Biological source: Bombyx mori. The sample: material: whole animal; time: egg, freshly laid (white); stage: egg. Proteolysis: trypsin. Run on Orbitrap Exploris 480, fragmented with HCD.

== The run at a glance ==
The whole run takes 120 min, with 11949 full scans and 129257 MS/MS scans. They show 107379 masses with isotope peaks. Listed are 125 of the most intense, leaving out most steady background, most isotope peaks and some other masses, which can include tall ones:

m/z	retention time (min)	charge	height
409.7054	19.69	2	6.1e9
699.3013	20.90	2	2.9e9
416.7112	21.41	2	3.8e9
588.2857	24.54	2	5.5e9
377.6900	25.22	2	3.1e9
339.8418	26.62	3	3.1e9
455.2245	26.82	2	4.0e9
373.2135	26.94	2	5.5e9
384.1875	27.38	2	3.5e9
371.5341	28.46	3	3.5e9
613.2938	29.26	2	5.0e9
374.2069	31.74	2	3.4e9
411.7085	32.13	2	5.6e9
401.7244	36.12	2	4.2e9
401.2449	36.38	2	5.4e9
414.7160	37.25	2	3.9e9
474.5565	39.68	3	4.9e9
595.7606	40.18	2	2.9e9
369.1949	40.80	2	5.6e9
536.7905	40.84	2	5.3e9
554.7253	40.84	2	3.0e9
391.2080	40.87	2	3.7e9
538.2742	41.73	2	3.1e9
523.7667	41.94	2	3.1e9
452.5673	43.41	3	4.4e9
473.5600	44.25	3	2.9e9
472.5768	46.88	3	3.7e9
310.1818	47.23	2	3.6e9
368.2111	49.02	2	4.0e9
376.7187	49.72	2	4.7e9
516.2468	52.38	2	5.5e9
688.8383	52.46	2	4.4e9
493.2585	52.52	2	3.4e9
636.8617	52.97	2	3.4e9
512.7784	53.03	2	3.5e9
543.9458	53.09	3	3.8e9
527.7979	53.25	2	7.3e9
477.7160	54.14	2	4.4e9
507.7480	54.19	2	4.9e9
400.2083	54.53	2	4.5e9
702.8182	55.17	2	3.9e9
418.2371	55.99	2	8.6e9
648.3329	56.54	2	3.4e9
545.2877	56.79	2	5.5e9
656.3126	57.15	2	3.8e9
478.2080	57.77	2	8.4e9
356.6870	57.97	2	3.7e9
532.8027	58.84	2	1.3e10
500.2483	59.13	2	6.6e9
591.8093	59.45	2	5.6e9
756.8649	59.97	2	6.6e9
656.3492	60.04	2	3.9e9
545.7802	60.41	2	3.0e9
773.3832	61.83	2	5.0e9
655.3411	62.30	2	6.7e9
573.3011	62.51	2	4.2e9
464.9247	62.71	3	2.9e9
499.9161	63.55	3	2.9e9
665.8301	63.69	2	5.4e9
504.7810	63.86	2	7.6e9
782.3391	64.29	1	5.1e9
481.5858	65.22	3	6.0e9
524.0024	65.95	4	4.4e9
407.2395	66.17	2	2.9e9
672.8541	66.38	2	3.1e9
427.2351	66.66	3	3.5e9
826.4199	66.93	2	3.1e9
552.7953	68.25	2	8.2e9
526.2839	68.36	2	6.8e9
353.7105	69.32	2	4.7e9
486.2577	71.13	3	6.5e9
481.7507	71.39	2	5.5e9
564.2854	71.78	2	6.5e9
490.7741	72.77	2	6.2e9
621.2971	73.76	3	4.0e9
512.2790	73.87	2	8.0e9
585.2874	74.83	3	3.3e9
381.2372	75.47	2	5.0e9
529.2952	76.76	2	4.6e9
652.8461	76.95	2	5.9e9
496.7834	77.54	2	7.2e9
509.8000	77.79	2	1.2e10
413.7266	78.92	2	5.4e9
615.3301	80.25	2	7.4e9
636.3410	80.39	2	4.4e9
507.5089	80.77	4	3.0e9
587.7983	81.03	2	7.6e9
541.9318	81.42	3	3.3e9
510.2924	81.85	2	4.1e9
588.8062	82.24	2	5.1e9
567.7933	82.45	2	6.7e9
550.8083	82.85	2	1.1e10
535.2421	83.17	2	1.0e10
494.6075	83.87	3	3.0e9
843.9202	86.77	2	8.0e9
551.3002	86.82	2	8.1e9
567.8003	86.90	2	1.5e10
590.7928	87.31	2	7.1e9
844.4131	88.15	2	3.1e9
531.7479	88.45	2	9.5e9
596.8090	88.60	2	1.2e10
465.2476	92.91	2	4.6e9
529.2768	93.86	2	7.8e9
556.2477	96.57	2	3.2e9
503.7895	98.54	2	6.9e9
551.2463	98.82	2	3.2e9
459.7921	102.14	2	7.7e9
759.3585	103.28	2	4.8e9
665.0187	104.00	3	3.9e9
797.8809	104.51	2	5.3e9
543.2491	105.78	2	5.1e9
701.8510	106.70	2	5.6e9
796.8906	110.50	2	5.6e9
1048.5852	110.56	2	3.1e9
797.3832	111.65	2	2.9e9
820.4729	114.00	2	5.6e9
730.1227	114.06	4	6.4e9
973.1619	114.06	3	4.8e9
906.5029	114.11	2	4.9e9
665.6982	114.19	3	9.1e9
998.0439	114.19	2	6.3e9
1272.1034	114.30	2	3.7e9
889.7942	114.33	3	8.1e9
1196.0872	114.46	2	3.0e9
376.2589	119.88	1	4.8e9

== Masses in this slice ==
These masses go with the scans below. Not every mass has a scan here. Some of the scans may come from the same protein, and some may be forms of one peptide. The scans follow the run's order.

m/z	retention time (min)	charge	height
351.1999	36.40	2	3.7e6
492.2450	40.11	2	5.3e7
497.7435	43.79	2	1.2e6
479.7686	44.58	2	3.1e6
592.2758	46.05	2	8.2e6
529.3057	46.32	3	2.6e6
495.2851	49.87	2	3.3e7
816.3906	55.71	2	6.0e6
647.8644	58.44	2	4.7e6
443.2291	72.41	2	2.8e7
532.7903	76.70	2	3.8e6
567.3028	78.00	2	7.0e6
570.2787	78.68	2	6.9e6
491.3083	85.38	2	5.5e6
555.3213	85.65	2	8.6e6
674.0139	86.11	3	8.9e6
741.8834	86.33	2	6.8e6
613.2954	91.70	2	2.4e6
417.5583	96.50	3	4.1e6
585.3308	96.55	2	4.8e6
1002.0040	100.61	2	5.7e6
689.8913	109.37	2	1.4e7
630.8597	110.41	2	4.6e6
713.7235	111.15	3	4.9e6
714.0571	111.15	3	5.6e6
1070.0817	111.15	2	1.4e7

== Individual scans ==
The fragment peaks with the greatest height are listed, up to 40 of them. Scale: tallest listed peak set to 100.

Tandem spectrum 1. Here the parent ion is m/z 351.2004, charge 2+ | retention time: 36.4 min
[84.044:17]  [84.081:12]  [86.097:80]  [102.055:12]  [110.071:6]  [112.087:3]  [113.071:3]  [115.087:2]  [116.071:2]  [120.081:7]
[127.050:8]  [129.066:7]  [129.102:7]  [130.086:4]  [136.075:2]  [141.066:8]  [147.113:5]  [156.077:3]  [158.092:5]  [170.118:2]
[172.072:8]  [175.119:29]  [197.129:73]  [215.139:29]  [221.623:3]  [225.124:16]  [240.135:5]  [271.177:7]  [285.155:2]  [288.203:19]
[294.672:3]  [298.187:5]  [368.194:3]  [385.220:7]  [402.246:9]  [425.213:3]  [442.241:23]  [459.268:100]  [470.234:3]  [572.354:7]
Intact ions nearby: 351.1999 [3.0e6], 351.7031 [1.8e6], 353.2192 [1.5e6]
Identified fragments:
m/z 175.119: y1
m/z 288.203: y2
m/z 129.066: b2
m/z 285.155: b4
m/z 271.177: y2-NH3
m/z 158.092: a3
m/z 84.044: E-H2O immonium
m/z 86.097: L/I immonium
m/z 102.055: E immonium
m/z 112.087: R-NH3 immonium
Hits:
#1 AGGVEIR (65%)
From: Fatty acid synthase (O01678), if the peptide is right

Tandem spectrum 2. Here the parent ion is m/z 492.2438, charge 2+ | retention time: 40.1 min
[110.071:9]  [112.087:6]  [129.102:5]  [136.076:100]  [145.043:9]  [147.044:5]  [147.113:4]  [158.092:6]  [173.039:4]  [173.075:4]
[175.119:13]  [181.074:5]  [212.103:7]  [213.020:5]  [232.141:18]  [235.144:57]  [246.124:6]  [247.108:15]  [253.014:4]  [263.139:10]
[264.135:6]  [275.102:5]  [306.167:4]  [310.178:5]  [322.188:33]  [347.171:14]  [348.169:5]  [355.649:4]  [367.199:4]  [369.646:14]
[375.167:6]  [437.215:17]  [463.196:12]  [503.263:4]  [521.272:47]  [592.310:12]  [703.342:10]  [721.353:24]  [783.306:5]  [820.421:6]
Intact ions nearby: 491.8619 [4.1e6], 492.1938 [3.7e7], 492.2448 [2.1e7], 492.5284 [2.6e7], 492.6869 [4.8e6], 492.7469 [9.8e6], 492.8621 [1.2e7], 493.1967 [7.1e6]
Identified fragments:
m/z 147.113: y1
m/z 310.178: y2
m/z 367.199: y3
m/z 521.272: y5
m/z 592.310: y6
m/z 721.353: y7
m/z 820.421: y8
m/z 263.139: b2
m/z 129.102: y1-H2O
m/z 703.342: y7-H2O
m/z 235.144: a2
m/z 212.103: int(PGG)
m/z 375.167: int(PGGY)
m/z 136.076: Y immonium
Hits:
#1 YVEAPGGYK (99%)
From: Cytosolic juvenile hormone binding protein 36 kDa subunit (cJHBP, Q9U557)

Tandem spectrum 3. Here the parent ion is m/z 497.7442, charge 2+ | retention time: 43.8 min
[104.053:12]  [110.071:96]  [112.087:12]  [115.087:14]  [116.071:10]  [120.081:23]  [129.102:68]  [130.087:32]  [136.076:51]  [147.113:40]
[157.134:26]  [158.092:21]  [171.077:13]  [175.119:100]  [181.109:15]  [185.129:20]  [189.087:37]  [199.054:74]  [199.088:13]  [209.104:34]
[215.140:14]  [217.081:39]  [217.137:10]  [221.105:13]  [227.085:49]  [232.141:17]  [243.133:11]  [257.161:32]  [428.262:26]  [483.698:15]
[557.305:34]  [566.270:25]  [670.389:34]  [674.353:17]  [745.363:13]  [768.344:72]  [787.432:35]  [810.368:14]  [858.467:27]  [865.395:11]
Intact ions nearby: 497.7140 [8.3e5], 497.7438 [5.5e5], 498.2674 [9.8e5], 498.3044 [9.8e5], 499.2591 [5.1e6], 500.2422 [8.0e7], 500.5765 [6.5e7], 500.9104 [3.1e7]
Identified fragments:
m/z 147.113: y1
m/z 810.368: y8
m/z 185.129: b2
m/z 129.102: y1-H2O
m/z 130.087: y1-NH3
m/z 157.134: a2
m/z 120.081: F immonium
Hits:
#1 LAATGDDFGK (60%)
From: Echinoderm microtubule-associated protein-like 2 (A0A8R2C697), if the peptide is right

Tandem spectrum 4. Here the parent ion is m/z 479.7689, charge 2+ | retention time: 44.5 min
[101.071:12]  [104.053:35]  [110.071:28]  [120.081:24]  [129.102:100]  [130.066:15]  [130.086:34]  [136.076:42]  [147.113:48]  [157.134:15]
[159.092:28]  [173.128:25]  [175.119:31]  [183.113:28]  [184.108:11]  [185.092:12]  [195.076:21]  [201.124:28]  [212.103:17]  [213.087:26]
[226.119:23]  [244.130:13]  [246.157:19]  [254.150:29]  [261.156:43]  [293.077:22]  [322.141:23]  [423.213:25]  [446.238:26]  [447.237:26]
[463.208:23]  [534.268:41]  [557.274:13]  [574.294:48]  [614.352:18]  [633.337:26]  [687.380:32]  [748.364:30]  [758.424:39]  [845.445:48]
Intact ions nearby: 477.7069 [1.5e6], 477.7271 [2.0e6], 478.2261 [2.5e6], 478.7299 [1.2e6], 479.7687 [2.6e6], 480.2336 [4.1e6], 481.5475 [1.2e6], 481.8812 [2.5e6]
Identified fragments:
m/z 175.119: y1
m/z 246.157: y2
m/z 446.238: y4
m/z 574.294: y5
m/z 687.380: y6
m/z 758.424: y7
m/z 845.445: y8
m/z 201.124: b2
m/z 557.274: y5-NH3
m/z 183.113: b2-H2O
m/z 254.150: b3-H2O
m/z 173.128: a2
m/z 101.071: Q immonium
Hits:
#1 LSALQAEAR (99%)
From: Dynactin subunit 1 (A0A8R2M9S2)
Further peaks fit a co-eluting peptide: NPDVSWNK (2+, m/z 480.23): y1 147.113, b2 212.103, y2 261.156, y3 447.237, y4 534.268, y5 633.337, y6 748.364

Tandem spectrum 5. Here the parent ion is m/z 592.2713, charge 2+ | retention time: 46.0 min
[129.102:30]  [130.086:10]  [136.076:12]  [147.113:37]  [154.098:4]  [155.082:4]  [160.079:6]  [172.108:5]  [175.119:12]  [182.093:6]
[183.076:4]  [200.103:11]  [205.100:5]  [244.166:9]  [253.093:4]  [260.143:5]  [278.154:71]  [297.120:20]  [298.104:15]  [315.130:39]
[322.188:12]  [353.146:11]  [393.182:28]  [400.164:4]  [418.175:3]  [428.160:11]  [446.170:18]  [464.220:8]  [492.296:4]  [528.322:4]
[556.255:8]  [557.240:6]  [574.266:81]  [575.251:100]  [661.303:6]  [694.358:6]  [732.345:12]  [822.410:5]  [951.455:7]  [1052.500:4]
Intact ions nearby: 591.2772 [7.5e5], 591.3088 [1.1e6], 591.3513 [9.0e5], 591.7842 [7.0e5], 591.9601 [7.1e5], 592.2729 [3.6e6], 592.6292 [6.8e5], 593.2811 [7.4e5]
Identified fragments:
m/z 175.119: y1
m/z 694.358: y5
m/z 822.410: y6
m/z 951.455: y7
m/z 1052.500: y8
m/z 205.100: a2
m/z 136.076: Y immonium
Hits:
#1 MTEQYNELR (90%)
From: Dynactin subunit 1 (A0A8R2M9S2)

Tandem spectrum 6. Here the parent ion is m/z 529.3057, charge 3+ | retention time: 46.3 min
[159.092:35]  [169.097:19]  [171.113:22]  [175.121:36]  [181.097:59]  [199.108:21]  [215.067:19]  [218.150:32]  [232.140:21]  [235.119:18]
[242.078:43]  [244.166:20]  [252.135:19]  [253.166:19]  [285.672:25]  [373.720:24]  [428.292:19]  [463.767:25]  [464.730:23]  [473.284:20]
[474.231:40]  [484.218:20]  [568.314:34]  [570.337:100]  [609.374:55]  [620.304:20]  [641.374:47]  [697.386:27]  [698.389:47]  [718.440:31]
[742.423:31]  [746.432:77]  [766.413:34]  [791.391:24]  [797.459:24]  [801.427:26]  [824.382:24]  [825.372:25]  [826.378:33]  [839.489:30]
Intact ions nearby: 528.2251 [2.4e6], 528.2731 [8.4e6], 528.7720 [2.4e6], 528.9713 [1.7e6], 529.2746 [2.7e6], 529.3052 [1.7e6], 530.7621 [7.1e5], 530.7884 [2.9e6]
Identified fragments:
m/z 175.121: y1
m/z 473.284: y5
m/z 570.337: y6
m/z 285.672: y6²⁺
m/z 641.374: y7
m/z 742.423: y8
m/z 609.374: b5
m/z 746.432: b6
m/z 373.720: b6²⁺
m/z 253.166: b2-NH3
m/z 463.767: b8-H2O²⁺
m/z 697.386: b14-NH3²⁺
m/z 718.440: a6
m/z 169.097: int(AP)
m/z 171.113: int(AV)
m/z 181.097: int(PT-H2O)
m/z 199.108: int(PT)
m/z 235.119: int(HP)
Hits:
#1 LRPLEHPTAPGAVAR picked at isotope +1 (99%)
From: Dynactin subunit 1 (A0A8R2M9S2)

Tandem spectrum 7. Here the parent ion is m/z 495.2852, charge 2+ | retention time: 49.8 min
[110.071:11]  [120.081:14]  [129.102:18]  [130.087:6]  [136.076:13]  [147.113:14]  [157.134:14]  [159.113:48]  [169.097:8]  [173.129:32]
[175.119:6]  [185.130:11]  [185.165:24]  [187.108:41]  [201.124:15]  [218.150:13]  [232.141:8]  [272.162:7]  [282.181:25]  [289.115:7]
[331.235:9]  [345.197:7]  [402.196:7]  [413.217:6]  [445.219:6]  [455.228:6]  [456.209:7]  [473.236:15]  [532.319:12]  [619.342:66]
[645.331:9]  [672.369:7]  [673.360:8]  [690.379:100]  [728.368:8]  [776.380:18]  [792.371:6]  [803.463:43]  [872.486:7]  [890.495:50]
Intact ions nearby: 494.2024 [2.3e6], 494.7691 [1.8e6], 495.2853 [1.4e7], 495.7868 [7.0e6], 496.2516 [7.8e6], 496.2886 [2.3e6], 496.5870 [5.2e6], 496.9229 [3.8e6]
Identified fragments:
m/z 147.113: y1
m/z 218.150: y2
m/z 331.235: y3
m/z 619.342: y6
m/z 690.379: y7
m/z 803.463: y8
m/z 890.495: y9
m/z 187.108: b2
m/z 129.102: y1-H2O
m/z 130.087: y1-NH3
m/z 201.124: y2-NH3
m/z 672.369: y7-H2O
m/z 872.486: y9-H2O
m/z 169.097: b2-H2O
m/z 282.181: b3-H2O
m/z 159.113: a2
m/z 157.134: int(LA-CO)
m/z 185.130: int(LA)
m/z 272.162: int(SLA)
m/z 289.115: int(SSN)
m/z 402.196: int(SSNL)
Hits:
#1 VSLASSNLAK (99%)
From: Cytosolic juvenile hormone binding protein 36 kDa subunit (cJHBP, Q9U557)

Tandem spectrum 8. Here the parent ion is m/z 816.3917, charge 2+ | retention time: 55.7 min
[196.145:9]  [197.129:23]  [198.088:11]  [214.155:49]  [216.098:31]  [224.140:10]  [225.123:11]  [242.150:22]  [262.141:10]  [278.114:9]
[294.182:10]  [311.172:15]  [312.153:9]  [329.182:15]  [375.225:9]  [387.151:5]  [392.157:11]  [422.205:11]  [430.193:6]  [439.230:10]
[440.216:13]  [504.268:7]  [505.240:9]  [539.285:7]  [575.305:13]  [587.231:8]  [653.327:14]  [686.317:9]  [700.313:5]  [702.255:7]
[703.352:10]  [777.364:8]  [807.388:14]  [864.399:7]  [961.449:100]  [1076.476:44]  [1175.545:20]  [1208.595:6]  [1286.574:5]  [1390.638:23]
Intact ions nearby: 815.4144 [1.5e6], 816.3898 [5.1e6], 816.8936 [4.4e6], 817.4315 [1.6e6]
Identified fragments:
m/z 262.141: y2
m/z 375.225: y3
m/z 504.268: y4
m/z 575.305: y5
m/z 777.364: y7
m/z 864.399: y8
m/z 961.449: y9
m/z 1076.476: y10
m/z 1175.545: y11
m/z 1390.638: y13
m/z 242.150: b2
m/z 329.182: b3
m/z 1286.574: y12-NH3
m/z 224.140: b2-H2O
m/z 225.123: b2-NH3
m/z 311.172: b3-H2O
m/z 312.153: b3-NH3
m/z 439.230: b4-H2O
m/z 440.216: b4-NH3
m/z 539.285: b5-NH3
m/z 653.327: b6-H2O
m/z 214.155: a2
m/z 807.388: prec-H2O²⁺
m/z 198.088: int(SQ-H2O)
m/z 216.098: int(SQ)
m/z 387.151: int(DPSS)
m/z 430.193: int(SQVD)
m/z 587.231: int(PSSDAE)
Hits:
#1 QLSQVDPSSDAELDK (99%)
From: Cytosolic juvenile hormone binding protein 36 kDa subunit (cJHBP, Q9U557)

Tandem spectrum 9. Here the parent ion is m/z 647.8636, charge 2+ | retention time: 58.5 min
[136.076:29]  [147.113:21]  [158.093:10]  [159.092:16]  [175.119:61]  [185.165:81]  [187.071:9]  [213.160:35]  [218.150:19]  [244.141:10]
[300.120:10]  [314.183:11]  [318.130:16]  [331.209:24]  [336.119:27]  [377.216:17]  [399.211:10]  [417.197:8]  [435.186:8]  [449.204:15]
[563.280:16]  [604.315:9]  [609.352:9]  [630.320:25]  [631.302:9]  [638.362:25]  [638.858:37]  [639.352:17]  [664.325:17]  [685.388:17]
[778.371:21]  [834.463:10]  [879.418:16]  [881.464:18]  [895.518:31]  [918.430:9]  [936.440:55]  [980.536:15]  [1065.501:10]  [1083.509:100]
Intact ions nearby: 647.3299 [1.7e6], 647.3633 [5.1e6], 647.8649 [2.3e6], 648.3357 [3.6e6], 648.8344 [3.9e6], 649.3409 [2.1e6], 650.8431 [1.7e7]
Identified fragments: no assignments
Hits: not identified
Some peaks fit a peptide that may have been co-isolated: VIFGTNTADTTR (2+, m/z 648.33): y1 175.119, b2 213.160, y3 377.216, y5 563.280, y6 664.325, y7 778.371, y8 879.418, y9 936.440, y10 1083.509

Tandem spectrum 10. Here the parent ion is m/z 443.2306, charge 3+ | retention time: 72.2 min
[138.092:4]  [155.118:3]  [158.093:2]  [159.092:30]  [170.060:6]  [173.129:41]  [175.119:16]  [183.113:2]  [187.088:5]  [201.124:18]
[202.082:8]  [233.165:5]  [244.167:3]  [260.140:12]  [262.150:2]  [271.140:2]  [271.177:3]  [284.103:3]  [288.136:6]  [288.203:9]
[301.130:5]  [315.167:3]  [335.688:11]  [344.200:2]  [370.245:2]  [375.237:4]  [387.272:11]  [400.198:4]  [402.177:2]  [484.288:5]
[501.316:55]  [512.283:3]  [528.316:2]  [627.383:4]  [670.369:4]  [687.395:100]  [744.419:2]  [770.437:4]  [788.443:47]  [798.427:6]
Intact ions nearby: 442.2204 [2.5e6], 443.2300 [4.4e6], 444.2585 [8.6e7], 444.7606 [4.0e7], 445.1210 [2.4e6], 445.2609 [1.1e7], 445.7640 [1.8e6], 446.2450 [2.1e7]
Identified fragments: no assignments
Hits: not identified

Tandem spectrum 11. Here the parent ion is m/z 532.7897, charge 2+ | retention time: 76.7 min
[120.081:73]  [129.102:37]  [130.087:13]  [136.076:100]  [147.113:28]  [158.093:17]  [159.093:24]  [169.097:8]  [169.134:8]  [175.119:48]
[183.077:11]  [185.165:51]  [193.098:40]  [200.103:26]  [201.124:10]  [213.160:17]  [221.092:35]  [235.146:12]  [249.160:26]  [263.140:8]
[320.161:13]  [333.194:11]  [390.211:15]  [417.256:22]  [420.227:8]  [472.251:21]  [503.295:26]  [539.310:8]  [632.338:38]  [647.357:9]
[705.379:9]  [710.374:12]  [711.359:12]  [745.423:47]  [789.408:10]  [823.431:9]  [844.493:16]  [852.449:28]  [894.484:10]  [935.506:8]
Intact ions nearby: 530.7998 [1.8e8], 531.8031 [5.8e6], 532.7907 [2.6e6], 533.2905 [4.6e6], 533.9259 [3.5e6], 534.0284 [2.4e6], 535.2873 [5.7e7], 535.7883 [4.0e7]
Identified fragments:
m/z 175.119: y1
m/z 390.211: y4
m/z 503.295: y5
m/z 632.338: y6
m/z 745.423: y7
m/z 844.493: y8
m/z 221.092: b2
m/z 320.161: b3
m/z 158.093: y1-NH3
m/z 193.098: a2
m/z 185.165: int(VL-CO)
m/z 213.160: int(VL)
m/z 235.146: int(YV-CO)
m/z 263.140: int(YV)
m/z 136.076: Y immonium
Hits:
#1 GYVLELASGR (99%)
From: peptidylamidoglycolate lyase (A0A8R2DJE2)

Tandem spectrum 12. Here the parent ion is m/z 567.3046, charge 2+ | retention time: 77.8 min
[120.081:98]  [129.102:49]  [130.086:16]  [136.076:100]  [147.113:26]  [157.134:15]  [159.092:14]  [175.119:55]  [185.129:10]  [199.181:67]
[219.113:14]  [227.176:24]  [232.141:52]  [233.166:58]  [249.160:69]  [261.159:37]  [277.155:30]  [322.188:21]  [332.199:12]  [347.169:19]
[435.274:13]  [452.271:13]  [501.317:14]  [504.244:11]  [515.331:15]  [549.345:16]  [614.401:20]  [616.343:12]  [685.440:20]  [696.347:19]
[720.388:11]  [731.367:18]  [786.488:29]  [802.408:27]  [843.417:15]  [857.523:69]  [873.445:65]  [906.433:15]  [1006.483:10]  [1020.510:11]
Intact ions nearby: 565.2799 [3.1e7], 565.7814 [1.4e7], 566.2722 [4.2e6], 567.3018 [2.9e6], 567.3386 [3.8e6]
Identified fragments:
m/z 175.119: y1
m/z 501.317: y4
m/z 616.343: y5
m/z 731.367: y6
m/z 802.408: y7
m/z 873.445: y8
m/z 1020.510: y9
m/z 261.159: b2
m/z 332.199: b3
m/z 233.166: a2
m/z 120.081: F immonium
Hits:
#1 LFAADDLNVR (90%)
From: Serpin-6 (100126553, A8IE37)

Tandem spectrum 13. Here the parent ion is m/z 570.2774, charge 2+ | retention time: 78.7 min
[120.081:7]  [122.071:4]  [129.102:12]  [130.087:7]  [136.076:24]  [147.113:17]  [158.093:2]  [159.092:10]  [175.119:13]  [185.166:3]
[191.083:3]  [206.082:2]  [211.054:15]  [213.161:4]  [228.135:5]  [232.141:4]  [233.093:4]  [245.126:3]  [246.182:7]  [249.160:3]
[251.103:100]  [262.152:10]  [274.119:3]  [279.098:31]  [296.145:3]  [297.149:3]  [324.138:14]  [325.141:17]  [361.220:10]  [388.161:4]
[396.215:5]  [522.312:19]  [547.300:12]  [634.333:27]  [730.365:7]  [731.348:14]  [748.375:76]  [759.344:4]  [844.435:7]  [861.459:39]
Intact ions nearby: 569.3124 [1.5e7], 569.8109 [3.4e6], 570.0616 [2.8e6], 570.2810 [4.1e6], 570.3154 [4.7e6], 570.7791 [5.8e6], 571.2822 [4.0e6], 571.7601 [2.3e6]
Identified fragments:
m/z 175.119: y1
m/z 262.152: y2
m/z 361.220: y3
m/z 547.300: y4
m/z 634.333: y5
m/z 748.375: y6
m/z 861.459: y7
m/z 279.098: b2
m/z 158.093: y1-NH3
m/z 245.126: y2-NH3
m/z 730.365: y6-H2O
m/z 731.348: y6-NH3
m/z 844.435: y7-NH3
m/z 251.103: a2
m/z 228.135: int(IN)
m/z 274.119: int(SW)
m/z 388.161: int(NSW)
m/z 136.076: Y immonium
m/z 159.092: W immonium
Hits:
#1 DYINSWVSR (99%)
From: Serpin-6 (100126553, A8IE37)

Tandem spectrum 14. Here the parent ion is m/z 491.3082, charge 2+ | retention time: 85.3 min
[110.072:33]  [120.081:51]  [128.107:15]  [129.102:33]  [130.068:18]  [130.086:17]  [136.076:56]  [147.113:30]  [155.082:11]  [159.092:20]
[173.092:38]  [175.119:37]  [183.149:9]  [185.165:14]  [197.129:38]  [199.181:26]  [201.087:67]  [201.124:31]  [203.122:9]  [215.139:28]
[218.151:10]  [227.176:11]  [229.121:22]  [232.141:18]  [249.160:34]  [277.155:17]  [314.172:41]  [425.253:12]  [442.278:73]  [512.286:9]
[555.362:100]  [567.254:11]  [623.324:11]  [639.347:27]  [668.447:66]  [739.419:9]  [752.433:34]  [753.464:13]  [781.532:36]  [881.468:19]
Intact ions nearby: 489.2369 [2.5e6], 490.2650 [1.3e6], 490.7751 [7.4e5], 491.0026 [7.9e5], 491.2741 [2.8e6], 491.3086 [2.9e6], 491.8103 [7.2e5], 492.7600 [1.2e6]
Identified fragments:
m/z 175.119: y1
m/z 442.278: y4
m/z 555.362: y5
m/z 668.447: y6
m/z 781.532: y7
m/z 201.087: b2
m/z 314.172: b3
m/z 425.253: y4-NH3
m/z 173.092: a2
m/z 155.082: int(GP)
m/z 199.181: int(II-CO)
m/z 227.176: int(II)
Hits:
#1 AEIILGPIR (99%)
From: Dynactin subunit 1 (A0A8R2M9S2)

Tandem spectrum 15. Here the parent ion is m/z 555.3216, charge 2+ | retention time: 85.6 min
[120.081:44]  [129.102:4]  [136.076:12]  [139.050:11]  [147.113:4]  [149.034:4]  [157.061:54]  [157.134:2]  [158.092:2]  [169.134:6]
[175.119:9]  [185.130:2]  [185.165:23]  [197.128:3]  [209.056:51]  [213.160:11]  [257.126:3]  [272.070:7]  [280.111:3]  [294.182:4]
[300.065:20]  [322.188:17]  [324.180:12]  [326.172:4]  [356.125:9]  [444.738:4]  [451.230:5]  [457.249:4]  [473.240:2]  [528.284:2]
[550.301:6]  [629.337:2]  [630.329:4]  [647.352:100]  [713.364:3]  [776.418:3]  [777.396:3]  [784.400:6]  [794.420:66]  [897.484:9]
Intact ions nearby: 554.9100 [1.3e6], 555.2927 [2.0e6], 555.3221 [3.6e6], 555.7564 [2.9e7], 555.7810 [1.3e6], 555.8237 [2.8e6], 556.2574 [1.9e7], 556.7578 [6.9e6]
Identified fragments:
m/z 147.113: y1
m/z 294.182: y2
m/z 457.249: y3
m/z 528.284: y4
m/z 713.364: y6
m/z 784.400: y7
m/z 897.484: y8
m/z 213.160: b2
m/z 129.102: y1-H2O
m/z 185.165: a2
m/z 257.126: int(ANA)
m/z 120.081: F immonium
m/z 136.076: Y immonium
Hits:
#1 LVLANAAYFK (99%)
From: Serpin-6 (100126553, A8IE37)

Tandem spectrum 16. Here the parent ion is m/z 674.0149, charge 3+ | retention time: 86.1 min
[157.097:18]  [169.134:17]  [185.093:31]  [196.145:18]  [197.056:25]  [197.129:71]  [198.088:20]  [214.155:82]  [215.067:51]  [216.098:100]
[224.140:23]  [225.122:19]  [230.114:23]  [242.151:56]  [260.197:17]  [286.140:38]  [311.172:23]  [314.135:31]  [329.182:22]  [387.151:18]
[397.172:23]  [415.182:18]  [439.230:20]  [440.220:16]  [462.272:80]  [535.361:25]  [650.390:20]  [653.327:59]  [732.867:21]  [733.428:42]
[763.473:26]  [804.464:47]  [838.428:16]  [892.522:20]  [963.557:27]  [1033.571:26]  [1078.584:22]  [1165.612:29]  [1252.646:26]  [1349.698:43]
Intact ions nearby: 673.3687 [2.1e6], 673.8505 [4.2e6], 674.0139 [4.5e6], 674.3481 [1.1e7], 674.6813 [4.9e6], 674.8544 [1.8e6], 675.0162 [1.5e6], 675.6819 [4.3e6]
Compared with scan 8, this peptide measures about 388.25 Da heavier. Recurring here: that scan's b2 and b3. Moved by the same mass: scan 8's y2 to 650.390 (y5 here), y3 to 763.473 (y6 here), y4 to 892.522 (y7 here), y5 to 963.557 (y8 here), y7 to 1165.612 (y10 here).
Identified fragments:
m/z 260.197: y2
m/z 535.361: y4
m/z 650.390: y5
m/z 763.473: y6
m/z 892.522: y7
m/z 963.557: y8
m/z 1078.584: y9
m/z 1165.612: y10
m/z 1252.646: y11
m/z 1349.698: y12
m/z 732.867: y13²⁺
m/z 242.151: b2
m/z 329.182: b3
m/z 224.140: b2-H2O
m/z 225.122: b2-NH3
m/z 311.172: b3-H2O
m/z 439.230: b4-H2O
m/z 440.220: b4-NH3
m/z 653.327: b6-H2O
m/z 214.155: a2
m/z 157.097: int(PS-CO)
m/z 185.093: int(PS)
m/z 198.088: int(SQ-H2O)
m/z 216.098: int(SQ)
m/z 387.151: int(DPSS)
Hits:
#1 QLSQVDPSSDAELDKFIK (99%)
From: Cytosolic juvenile hormone binding protein 36 kDa subunit (cJHBP, Q9U557)

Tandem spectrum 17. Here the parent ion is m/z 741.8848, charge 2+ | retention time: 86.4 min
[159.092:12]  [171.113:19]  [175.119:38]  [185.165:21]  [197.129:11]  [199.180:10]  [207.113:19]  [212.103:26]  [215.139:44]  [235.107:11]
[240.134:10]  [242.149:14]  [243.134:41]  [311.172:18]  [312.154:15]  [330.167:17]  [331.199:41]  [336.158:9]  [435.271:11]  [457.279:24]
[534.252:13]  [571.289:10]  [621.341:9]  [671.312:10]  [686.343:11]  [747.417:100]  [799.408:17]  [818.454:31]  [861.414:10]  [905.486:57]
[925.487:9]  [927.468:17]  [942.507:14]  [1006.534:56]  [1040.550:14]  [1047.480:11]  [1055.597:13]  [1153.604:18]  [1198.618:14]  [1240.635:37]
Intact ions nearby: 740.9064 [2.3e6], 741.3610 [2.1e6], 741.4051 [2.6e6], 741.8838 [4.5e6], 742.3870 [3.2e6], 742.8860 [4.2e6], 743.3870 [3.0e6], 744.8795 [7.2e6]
Identified fragments:
m/z 175.119: y1
m/z 747.417: y6
m/z 818.454: y7
m/z 905.486: y8
m/z 1006.534: y9
m/z 1153.604: y10
m/z 1240.635: y11
m/z 243.134: b2
m/z 330.167: b3
m/z 312.154: b3-H2O
m/z 215.139: a2
m/z 207.113: int(SF-CO)
m/z 235.107: int(SF)
m/z 336.158: int(SFT)
Hits:
#1 LESFTSAPFTVQR (99%)
From: Serine/threonine-protein phosphatase 4 regulatory subunit 2 (101742642, A0A8R1WI03)

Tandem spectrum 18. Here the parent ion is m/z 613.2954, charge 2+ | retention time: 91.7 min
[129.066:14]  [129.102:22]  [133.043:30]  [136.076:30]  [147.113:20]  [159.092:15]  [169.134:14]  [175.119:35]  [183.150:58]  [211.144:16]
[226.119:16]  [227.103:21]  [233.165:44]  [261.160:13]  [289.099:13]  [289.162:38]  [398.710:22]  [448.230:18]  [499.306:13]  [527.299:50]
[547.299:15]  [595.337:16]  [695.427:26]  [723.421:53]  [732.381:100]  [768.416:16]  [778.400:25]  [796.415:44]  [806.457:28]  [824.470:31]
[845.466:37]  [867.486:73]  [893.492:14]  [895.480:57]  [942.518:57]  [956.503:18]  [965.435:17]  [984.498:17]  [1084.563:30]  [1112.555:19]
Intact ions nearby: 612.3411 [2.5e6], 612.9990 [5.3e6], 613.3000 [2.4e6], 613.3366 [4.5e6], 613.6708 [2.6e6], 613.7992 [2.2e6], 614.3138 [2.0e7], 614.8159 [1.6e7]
Identified fragments:
m/z 175.119: y1
Hits:
#1 DTSFEQLVMR (60%)
From: Fatty acid synthase (A0A8R2R2F9), if the peptide is right

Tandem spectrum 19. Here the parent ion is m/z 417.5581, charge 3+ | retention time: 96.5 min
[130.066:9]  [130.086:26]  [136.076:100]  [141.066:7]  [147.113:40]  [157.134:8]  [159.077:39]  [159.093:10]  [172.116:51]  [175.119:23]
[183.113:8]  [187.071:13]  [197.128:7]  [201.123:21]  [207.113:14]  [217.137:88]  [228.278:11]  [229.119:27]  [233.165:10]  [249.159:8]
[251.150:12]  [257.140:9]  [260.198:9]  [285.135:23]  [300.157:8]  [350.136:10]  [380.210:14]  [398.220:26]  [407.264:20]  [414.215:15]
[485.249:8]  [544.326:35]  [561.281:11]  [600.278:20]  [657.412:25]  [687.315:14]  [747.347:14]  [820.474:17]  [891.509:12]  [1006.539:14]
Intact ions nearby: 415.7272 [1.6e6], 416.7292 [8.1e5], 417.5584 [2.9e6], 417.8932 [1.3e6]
Identified fragments:
m/z 147.113: y1
m/z 260.198: y2
m/z 407.264: y3
m/z 544.326: y4
m/z 657.412: y5
m/z 820.474: y6
m/z 891.509: y7
m/z 1006.539: y8
m/z 130.086: y1-NH3
m/z 217.137: a2
m/z 159.077: int(DA-CO)
m/z 187.071: int(DA)
m/z 201.123: int(LD-CO)
m/z 229.119: int(LD)
m/z 251.150: int(IH)
m/z 257.140: int(HF-CO)
m/z 285.135: int(HF)
m/z 300.157: int(LDA)
m/z 350.136: int(DAY)
m/z 398.220: int(IHF)
m/z 414.215: int(YIH)
m/z 485.249: int(AYIH)
m/z 561.281: int(YIHF)
m/z 136.076: Y immonium
Hits:
#1 MLDAYIHFLK (99%)
From: Dynactin subunit 1 (A0A8R2M9S2)

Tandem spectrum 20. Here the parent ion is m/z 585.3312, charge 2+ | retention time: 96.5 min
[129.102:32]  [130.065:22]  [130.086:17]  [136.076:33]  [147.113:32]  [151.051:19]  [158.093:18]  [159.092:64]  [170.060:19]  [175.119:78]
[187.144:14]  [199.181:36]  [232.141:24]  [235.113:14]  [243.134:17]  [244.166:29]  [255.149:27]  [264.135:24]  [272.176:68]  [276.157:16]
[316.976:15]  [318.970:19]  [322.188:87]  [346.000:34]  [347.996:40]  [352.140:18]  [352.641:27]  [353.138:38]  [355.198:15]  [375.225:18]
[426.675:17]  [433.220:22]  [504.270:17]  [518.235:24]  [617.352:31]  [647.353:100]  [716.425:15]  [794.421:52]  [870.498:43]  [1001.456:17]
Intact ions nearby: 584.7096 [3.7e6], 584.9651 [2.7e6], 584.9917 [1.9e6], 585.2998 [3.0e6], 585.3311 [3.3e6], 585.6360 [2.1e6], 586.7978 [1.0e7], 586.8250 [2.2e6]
Identified fragments:
m/z 147.113: y1
m/z 244.166: y2
m/z 870.498: y8
m/z 129.102: y1-H2O
m/z 130.086: y1-NH3
m/z 355.198: y3-H2O
m/z 272.176: a2
m/z 159.092: W immonium
Hits:
#1 WIGVILDEPK (90%)
From: Dynactin subunit 1 (A0A8R2M9S2)

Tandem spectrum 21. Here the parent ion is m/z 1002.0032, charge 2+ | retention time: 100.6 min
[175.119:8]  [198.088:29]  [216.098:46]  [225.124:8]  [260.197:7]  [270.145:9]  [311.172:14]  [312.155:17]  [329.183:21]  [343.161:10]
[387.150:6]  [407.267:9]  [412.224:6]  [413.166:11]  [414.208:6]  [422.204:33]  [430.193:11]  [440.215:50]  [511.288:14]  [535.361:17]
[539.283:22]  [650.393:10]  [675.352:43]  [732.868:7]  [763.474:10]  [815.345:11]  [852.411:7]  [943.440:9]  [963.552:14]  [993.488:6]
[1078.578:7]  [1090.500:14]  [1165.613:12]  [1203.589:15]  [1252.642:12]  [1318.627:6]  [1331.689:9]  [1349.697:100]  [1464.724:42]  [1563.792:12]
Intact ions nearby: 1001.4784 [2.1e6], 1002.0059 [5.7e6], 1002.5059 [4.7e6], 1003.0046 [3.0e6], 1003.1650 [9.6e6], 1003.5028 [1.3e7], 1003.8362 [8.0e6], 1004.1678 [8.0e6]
Relative to scan 16, this peptide measures about 17.03 Da lighter. Shared peaks include scan 16's y5, y6, y8, y9, y10, y11, y12 and y13²⁺. Shifted by that mass: scan 16's b2 to 225.124, b3 to 312.155.
Identified fragments:
m/z 260.197: y2
m/z 407.267: y3
m/z 535.361: y4
m/z 650.393: y5
m/z 763.474: y6
m/z 963.552: y8
m/z 1078.578: y9
m/z 1165.613: y10
m/z 1252.642: y11
m/z 1349.697: y12
m/z 675.352: y12²⁺
m/z 1464.724: y13
m/z 732.868: y13²⁺
m/z 1563.792: y14
m/z 225.124: b2
m/z 312.155: b3
m/z 440.215: b4
m/z 539.283: b5
m/z 1331.689: y12-H2O
m/z 422.204: b4-H2O
m/z 511.288: a5
m/z 993.488: prec-NH3²⁺
m/z 198.088: int(SQ-H2O)
m/z 216.098: int(SQ)
m/z 311.172: int(LSQ-H2O)
m/z 329.183: int(LSQ)
m/z 343.161: int(QVD)
m/z 387.150: int(DPSS)
m/z 430.193: int(SQVD)
Hits:
#1 [Gln->pyro-Glu]-QLSQVDPSSDAELDKFIK (99%)
From: Cytosolic juvenile hormone binding protein 36 kDa subunit (cJHBP, Q9U557)

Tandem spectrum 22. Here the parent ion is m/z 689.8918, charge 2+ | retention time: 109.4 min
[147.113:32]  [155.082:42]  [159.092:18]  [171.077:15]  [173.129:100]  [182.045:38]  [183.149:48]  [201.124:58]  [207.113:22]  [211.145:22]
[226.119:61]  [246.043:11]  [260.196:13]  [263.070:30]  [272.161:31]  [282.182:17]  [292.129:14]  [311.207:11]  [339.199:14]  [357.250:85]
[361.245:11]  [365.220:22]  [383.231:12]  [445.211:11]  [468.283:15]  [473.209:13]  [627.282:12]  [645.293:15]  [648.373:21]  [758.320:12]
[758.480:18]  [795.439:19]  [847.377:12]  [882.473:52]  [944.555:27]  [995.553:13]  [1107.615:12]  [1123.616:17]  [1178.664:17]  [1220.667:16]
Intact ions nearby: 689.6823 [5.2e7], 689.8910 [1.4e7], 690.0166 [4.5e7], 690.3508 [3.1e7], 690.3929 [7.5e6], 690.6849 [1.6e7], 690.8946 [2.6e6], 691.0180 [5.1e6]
Identified fragments:
m/z 147.113: y1
m/z 260.196: y2
m/z 361.245: y3
m/z 758.480: y7
m/z 944.555: y8
m/z 1107.615: y9
m/z 1178.664: y10
m/z 201.124: b2
m/z 272.161: b3
m/z 173.129: a2
m/z 159.092: W immonium
Hits:
#1 SIAYWNGLLTLK (99%)
From: Cytosolic juvenile hormone binding protein 36 kDa subunit (cJHBP, Q9U557)
Further peaks fit a co-eluting peptide: DM[Oxidation]PIATMAPGALSFYQPLK (3+, m/z 689.68): b2 263.070, y3 357.250, b4 473.209, b6 645.293, y5 648.373, y6 795.439, y7 882.473, y8 995.553, y10 1123.616, y11 1220.667

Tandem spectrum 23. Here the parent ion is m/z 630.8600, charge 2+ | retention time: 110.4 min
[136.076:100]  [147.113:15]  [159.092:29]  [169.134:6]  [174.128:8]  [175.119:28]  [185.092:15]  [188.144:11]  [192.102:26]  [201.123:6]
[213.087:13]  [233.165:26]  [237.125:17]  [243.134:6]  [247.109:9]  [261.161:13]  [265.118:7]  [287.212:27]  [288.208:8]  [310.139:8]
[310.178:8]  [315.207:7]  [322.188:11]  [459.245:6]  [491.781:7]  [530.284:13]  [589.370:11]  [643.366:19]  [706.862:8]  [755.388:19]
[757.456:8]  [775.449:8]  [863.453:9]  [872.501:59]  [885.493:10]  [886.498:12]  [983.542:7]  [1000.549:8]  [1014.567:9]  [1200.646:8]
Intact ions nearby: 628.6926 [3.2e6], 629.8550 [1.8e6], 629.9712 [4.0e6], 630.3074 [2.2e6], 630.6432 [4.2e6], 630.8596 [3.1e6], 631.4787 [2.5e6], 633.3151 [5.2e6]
Identified fragments:
m/z 175.119: y1
m/z 288.208: y2
m/z 589.370: y5
m/z 775.449: y6
m/z 872.501: y7
m/z 1000.549: y8
m/z 261.161: b2
m/z 983.542: y8-NH3
m/z 491.781: y8-H2O²⁺
m/z 233.165: a2
m/z 159.092: W immonium
Hits:
#1 LFQPWSTLLR (95%)
From: E3 ubiquitin-protein ligase CBL (A0A8R2M800)
Further peaks fit a co-eluting peptide: YTDPPDWQEILAHFR (3+, m/z 629.97): b2 265.118, y2 322.188, y3 459.245, y4 530.284, y5 643.366, y7 885.493

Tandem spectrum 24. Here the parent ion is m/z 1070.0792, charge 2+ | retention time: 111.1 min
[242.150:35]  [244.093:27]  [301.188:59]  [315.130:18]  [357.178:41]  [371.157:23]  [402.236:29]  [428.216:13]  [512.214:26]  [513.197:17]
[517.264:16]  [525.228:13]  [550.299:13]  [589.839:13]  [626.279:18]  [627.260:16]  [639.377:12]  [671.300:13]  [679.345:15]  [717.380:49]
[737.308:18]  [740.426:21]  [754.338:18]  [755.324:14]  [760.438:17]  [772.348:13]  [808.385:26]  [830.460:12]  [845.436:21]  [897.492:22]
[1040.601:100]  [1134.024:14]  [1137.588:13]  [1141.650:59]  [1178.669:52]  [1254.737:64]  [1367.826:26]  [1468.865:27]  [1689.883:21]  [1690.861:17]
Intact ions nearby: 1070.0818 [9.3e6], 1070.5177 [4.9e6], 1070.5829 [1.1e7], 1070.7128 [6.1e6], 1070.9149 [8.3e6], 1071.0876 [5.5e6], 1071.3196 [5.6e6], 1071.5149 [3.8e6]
Identified fragments:
m/z 301.188: y3
m/z 402.236: y4
m/z 517.264: y5
m/z 717.380: y7
m/z 830.460: y8
m/z 1040.601: y10
m/z 1141.650: y11
m/z 1254.737: y12
m/z 1367.826: y13
m/z 1468.865: y14
m/z 242.150: b2
m/z 357.178: b3
m/z 428.216: b4
m/z 671.300: b6
m/z 772.348: b7
m/z 525.228: b5-NH3
m/z 754.338: b7-H2O
m/z 755.324: b7-NH3
m/z 244.093: int(QD)
m/z 315.130: int(QDA)
m/z 371.157: int(DTPG)
m/z 639.377: int(PLISLD)
Hits:
#1 IQDANETILTPLISLDTPGK (99%)
From: Cytosolic juvenile hormone binding protein 36 kDa subunit (cJHBP, Q9U557)

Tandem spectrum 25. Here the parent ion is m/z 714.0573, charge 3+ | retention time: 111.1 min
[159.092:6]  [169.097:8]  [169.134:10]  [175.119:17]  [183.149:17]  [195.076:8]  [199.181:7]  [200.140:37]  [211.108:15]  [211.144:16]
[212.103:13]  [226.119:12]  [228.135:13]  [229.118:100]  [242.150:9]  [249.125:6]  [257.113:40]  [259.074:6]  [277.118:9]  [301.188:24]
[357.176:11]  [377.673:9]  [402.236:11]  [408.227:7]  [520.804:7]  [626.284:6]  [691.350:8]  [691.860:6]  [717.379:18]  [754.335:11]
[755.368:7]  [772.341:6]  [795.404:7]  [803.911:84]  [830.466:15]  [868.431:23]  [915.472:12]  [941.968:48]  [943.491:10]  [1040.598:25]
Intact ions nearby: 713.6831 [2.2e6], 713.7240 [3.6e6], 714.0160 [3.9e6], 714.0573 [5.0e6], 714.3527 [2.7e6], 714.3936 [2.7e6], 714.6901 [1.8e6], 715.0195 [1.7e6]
Identified fragments:
m/z 301.188: y3
m/z 402.236: y4
m/z 717.379: y7
m/z 830.466: y8
m/z 1040.598: y10
m/z 520.804: y10²⁺
m/z 242.150: b2
m/z 357.176: b3
m/z 772.341: b7
m/z 754.335: b7-H2O
Hits:
#1 IQDANETILTPLISLDTPGK picked at isotope +1 (90%)
From: Cytosolic juvenile hormone binding protein 36 kDa subunit (cJHBP, Q9U557)

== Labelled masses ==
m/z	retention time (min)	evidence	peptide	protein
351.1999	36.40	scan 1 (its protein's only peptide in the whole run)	AGGVEIR (uncertain)	Fatty acid synthase (O01678), if the peptide is right (rests on one peptide)
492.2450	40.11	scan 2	YVEAPGGYK	cJHBP
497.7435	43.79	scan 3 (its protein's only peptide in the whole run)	LAATGDDFGK (uncertain)	Echinoderm microtubule-associated protein-like 2 (A0A8R2C697), if the peptide is right (rests on one peptide)
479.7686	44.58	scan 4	LSALQAEAR	Dynactin subunit 1 (A0A8R2M9S2)
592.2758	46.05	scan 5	MTEQYNELR	Dynactin subunit 1 (A0A8R2M9S2)
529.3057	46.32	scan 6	LRPLEHPTAPGAVAR picked at isotope +1	Dynactin subunit 1 (A0A8R2M9S2)
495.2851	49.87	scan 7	VSLASSNLAK	cJHBP
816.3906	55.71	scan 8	QLSQVDPSSDAELDK	cJHBP
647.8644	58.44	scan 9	unlabelled	-
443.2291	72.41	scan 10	unlabelled	-
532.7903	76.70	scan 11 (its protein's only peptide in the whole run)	GYVLELASGR	peptidylamidoglycolate lyase (A0A8R2DJE2) (rests on one peptide)
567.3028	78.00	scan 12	LFAADDLNVR	Serpin-6 (A8IE37)
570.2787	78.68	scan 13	DYINSWVSR	Serpin-6 (A8IE37)
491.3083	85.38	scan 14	AEIILGPIR	Dynactin subunit 1 (A0A8R2M9S2)
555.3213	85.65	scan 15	LVLANAAYFK	Serpin-6 (A8IE37)
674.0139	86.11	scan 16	QLSQVDPSSDAELDKFIK	cJHBP
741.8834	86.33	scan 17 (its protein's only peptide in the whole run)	LESFTSAPFTVQR	Serine/threonine-protein phosphatase 4 regulatory subunit 2 (A0A8R1WI03) (rests on one peptide)
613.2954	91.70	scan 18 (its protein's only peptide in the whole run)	DTSFEQLVMR (uncertain)	Fatty acid synthase (A0A8R2R2F9), if the peptide is right (rests on one peptide)
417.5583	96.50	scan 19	MLDAYIHFLK	Dynactin subunit 1 (A0A8R2M9S2)
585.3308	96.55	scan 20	WIGVILDEPK	Dynactin subunit 1 (A0A8R2M9S2)
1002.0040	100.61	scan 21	[Gln->pyro-Glu]-QLSQVDPSSDAELDKFIK	cJHBP
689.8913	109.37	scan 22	SIAYWNGLLTLK	cJHBP
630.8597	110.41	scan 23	LFQPWSTLLR	E3 ubiquitin-protein ligase CBL (A0A8R2M800)
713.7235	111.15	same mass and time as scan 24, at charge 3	IQDANETILTPLISLDTPGK	cJHBP
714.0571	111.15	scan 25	IQDANETILTPLISLDTPGK picked at isotope +1	cJHBP
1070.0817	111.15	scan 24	IQDANETILTPLISLDTPGK	cJHBP

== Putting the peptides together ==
- Scans 2, 7, 8, 16, 21, 22, 24 and 25: 6 peptides of Cytosolic juvenile hormone binding protein 36 kDa subunit (cJHBP, Q9U557). These scans cover residues 115-123, 141-162, 216-235 and 261-278 of its 284 residues.
- Scans 4, 5, 6, 14, 19 and 20: 6 peptides of Dynactin subunit 1 (A0A8R2M9S2). These scans cover residues 36-45, 533-541, 641-649, 720-729, 1154-1168 and 1227-1235 of its 1323 residues.
- Scans 12, 13 and 15: 3 peptides of Serpin-6 (100126553, A8IE37). These scans cover residues 130-139, 164-172 and 193-202 of its 413 residues.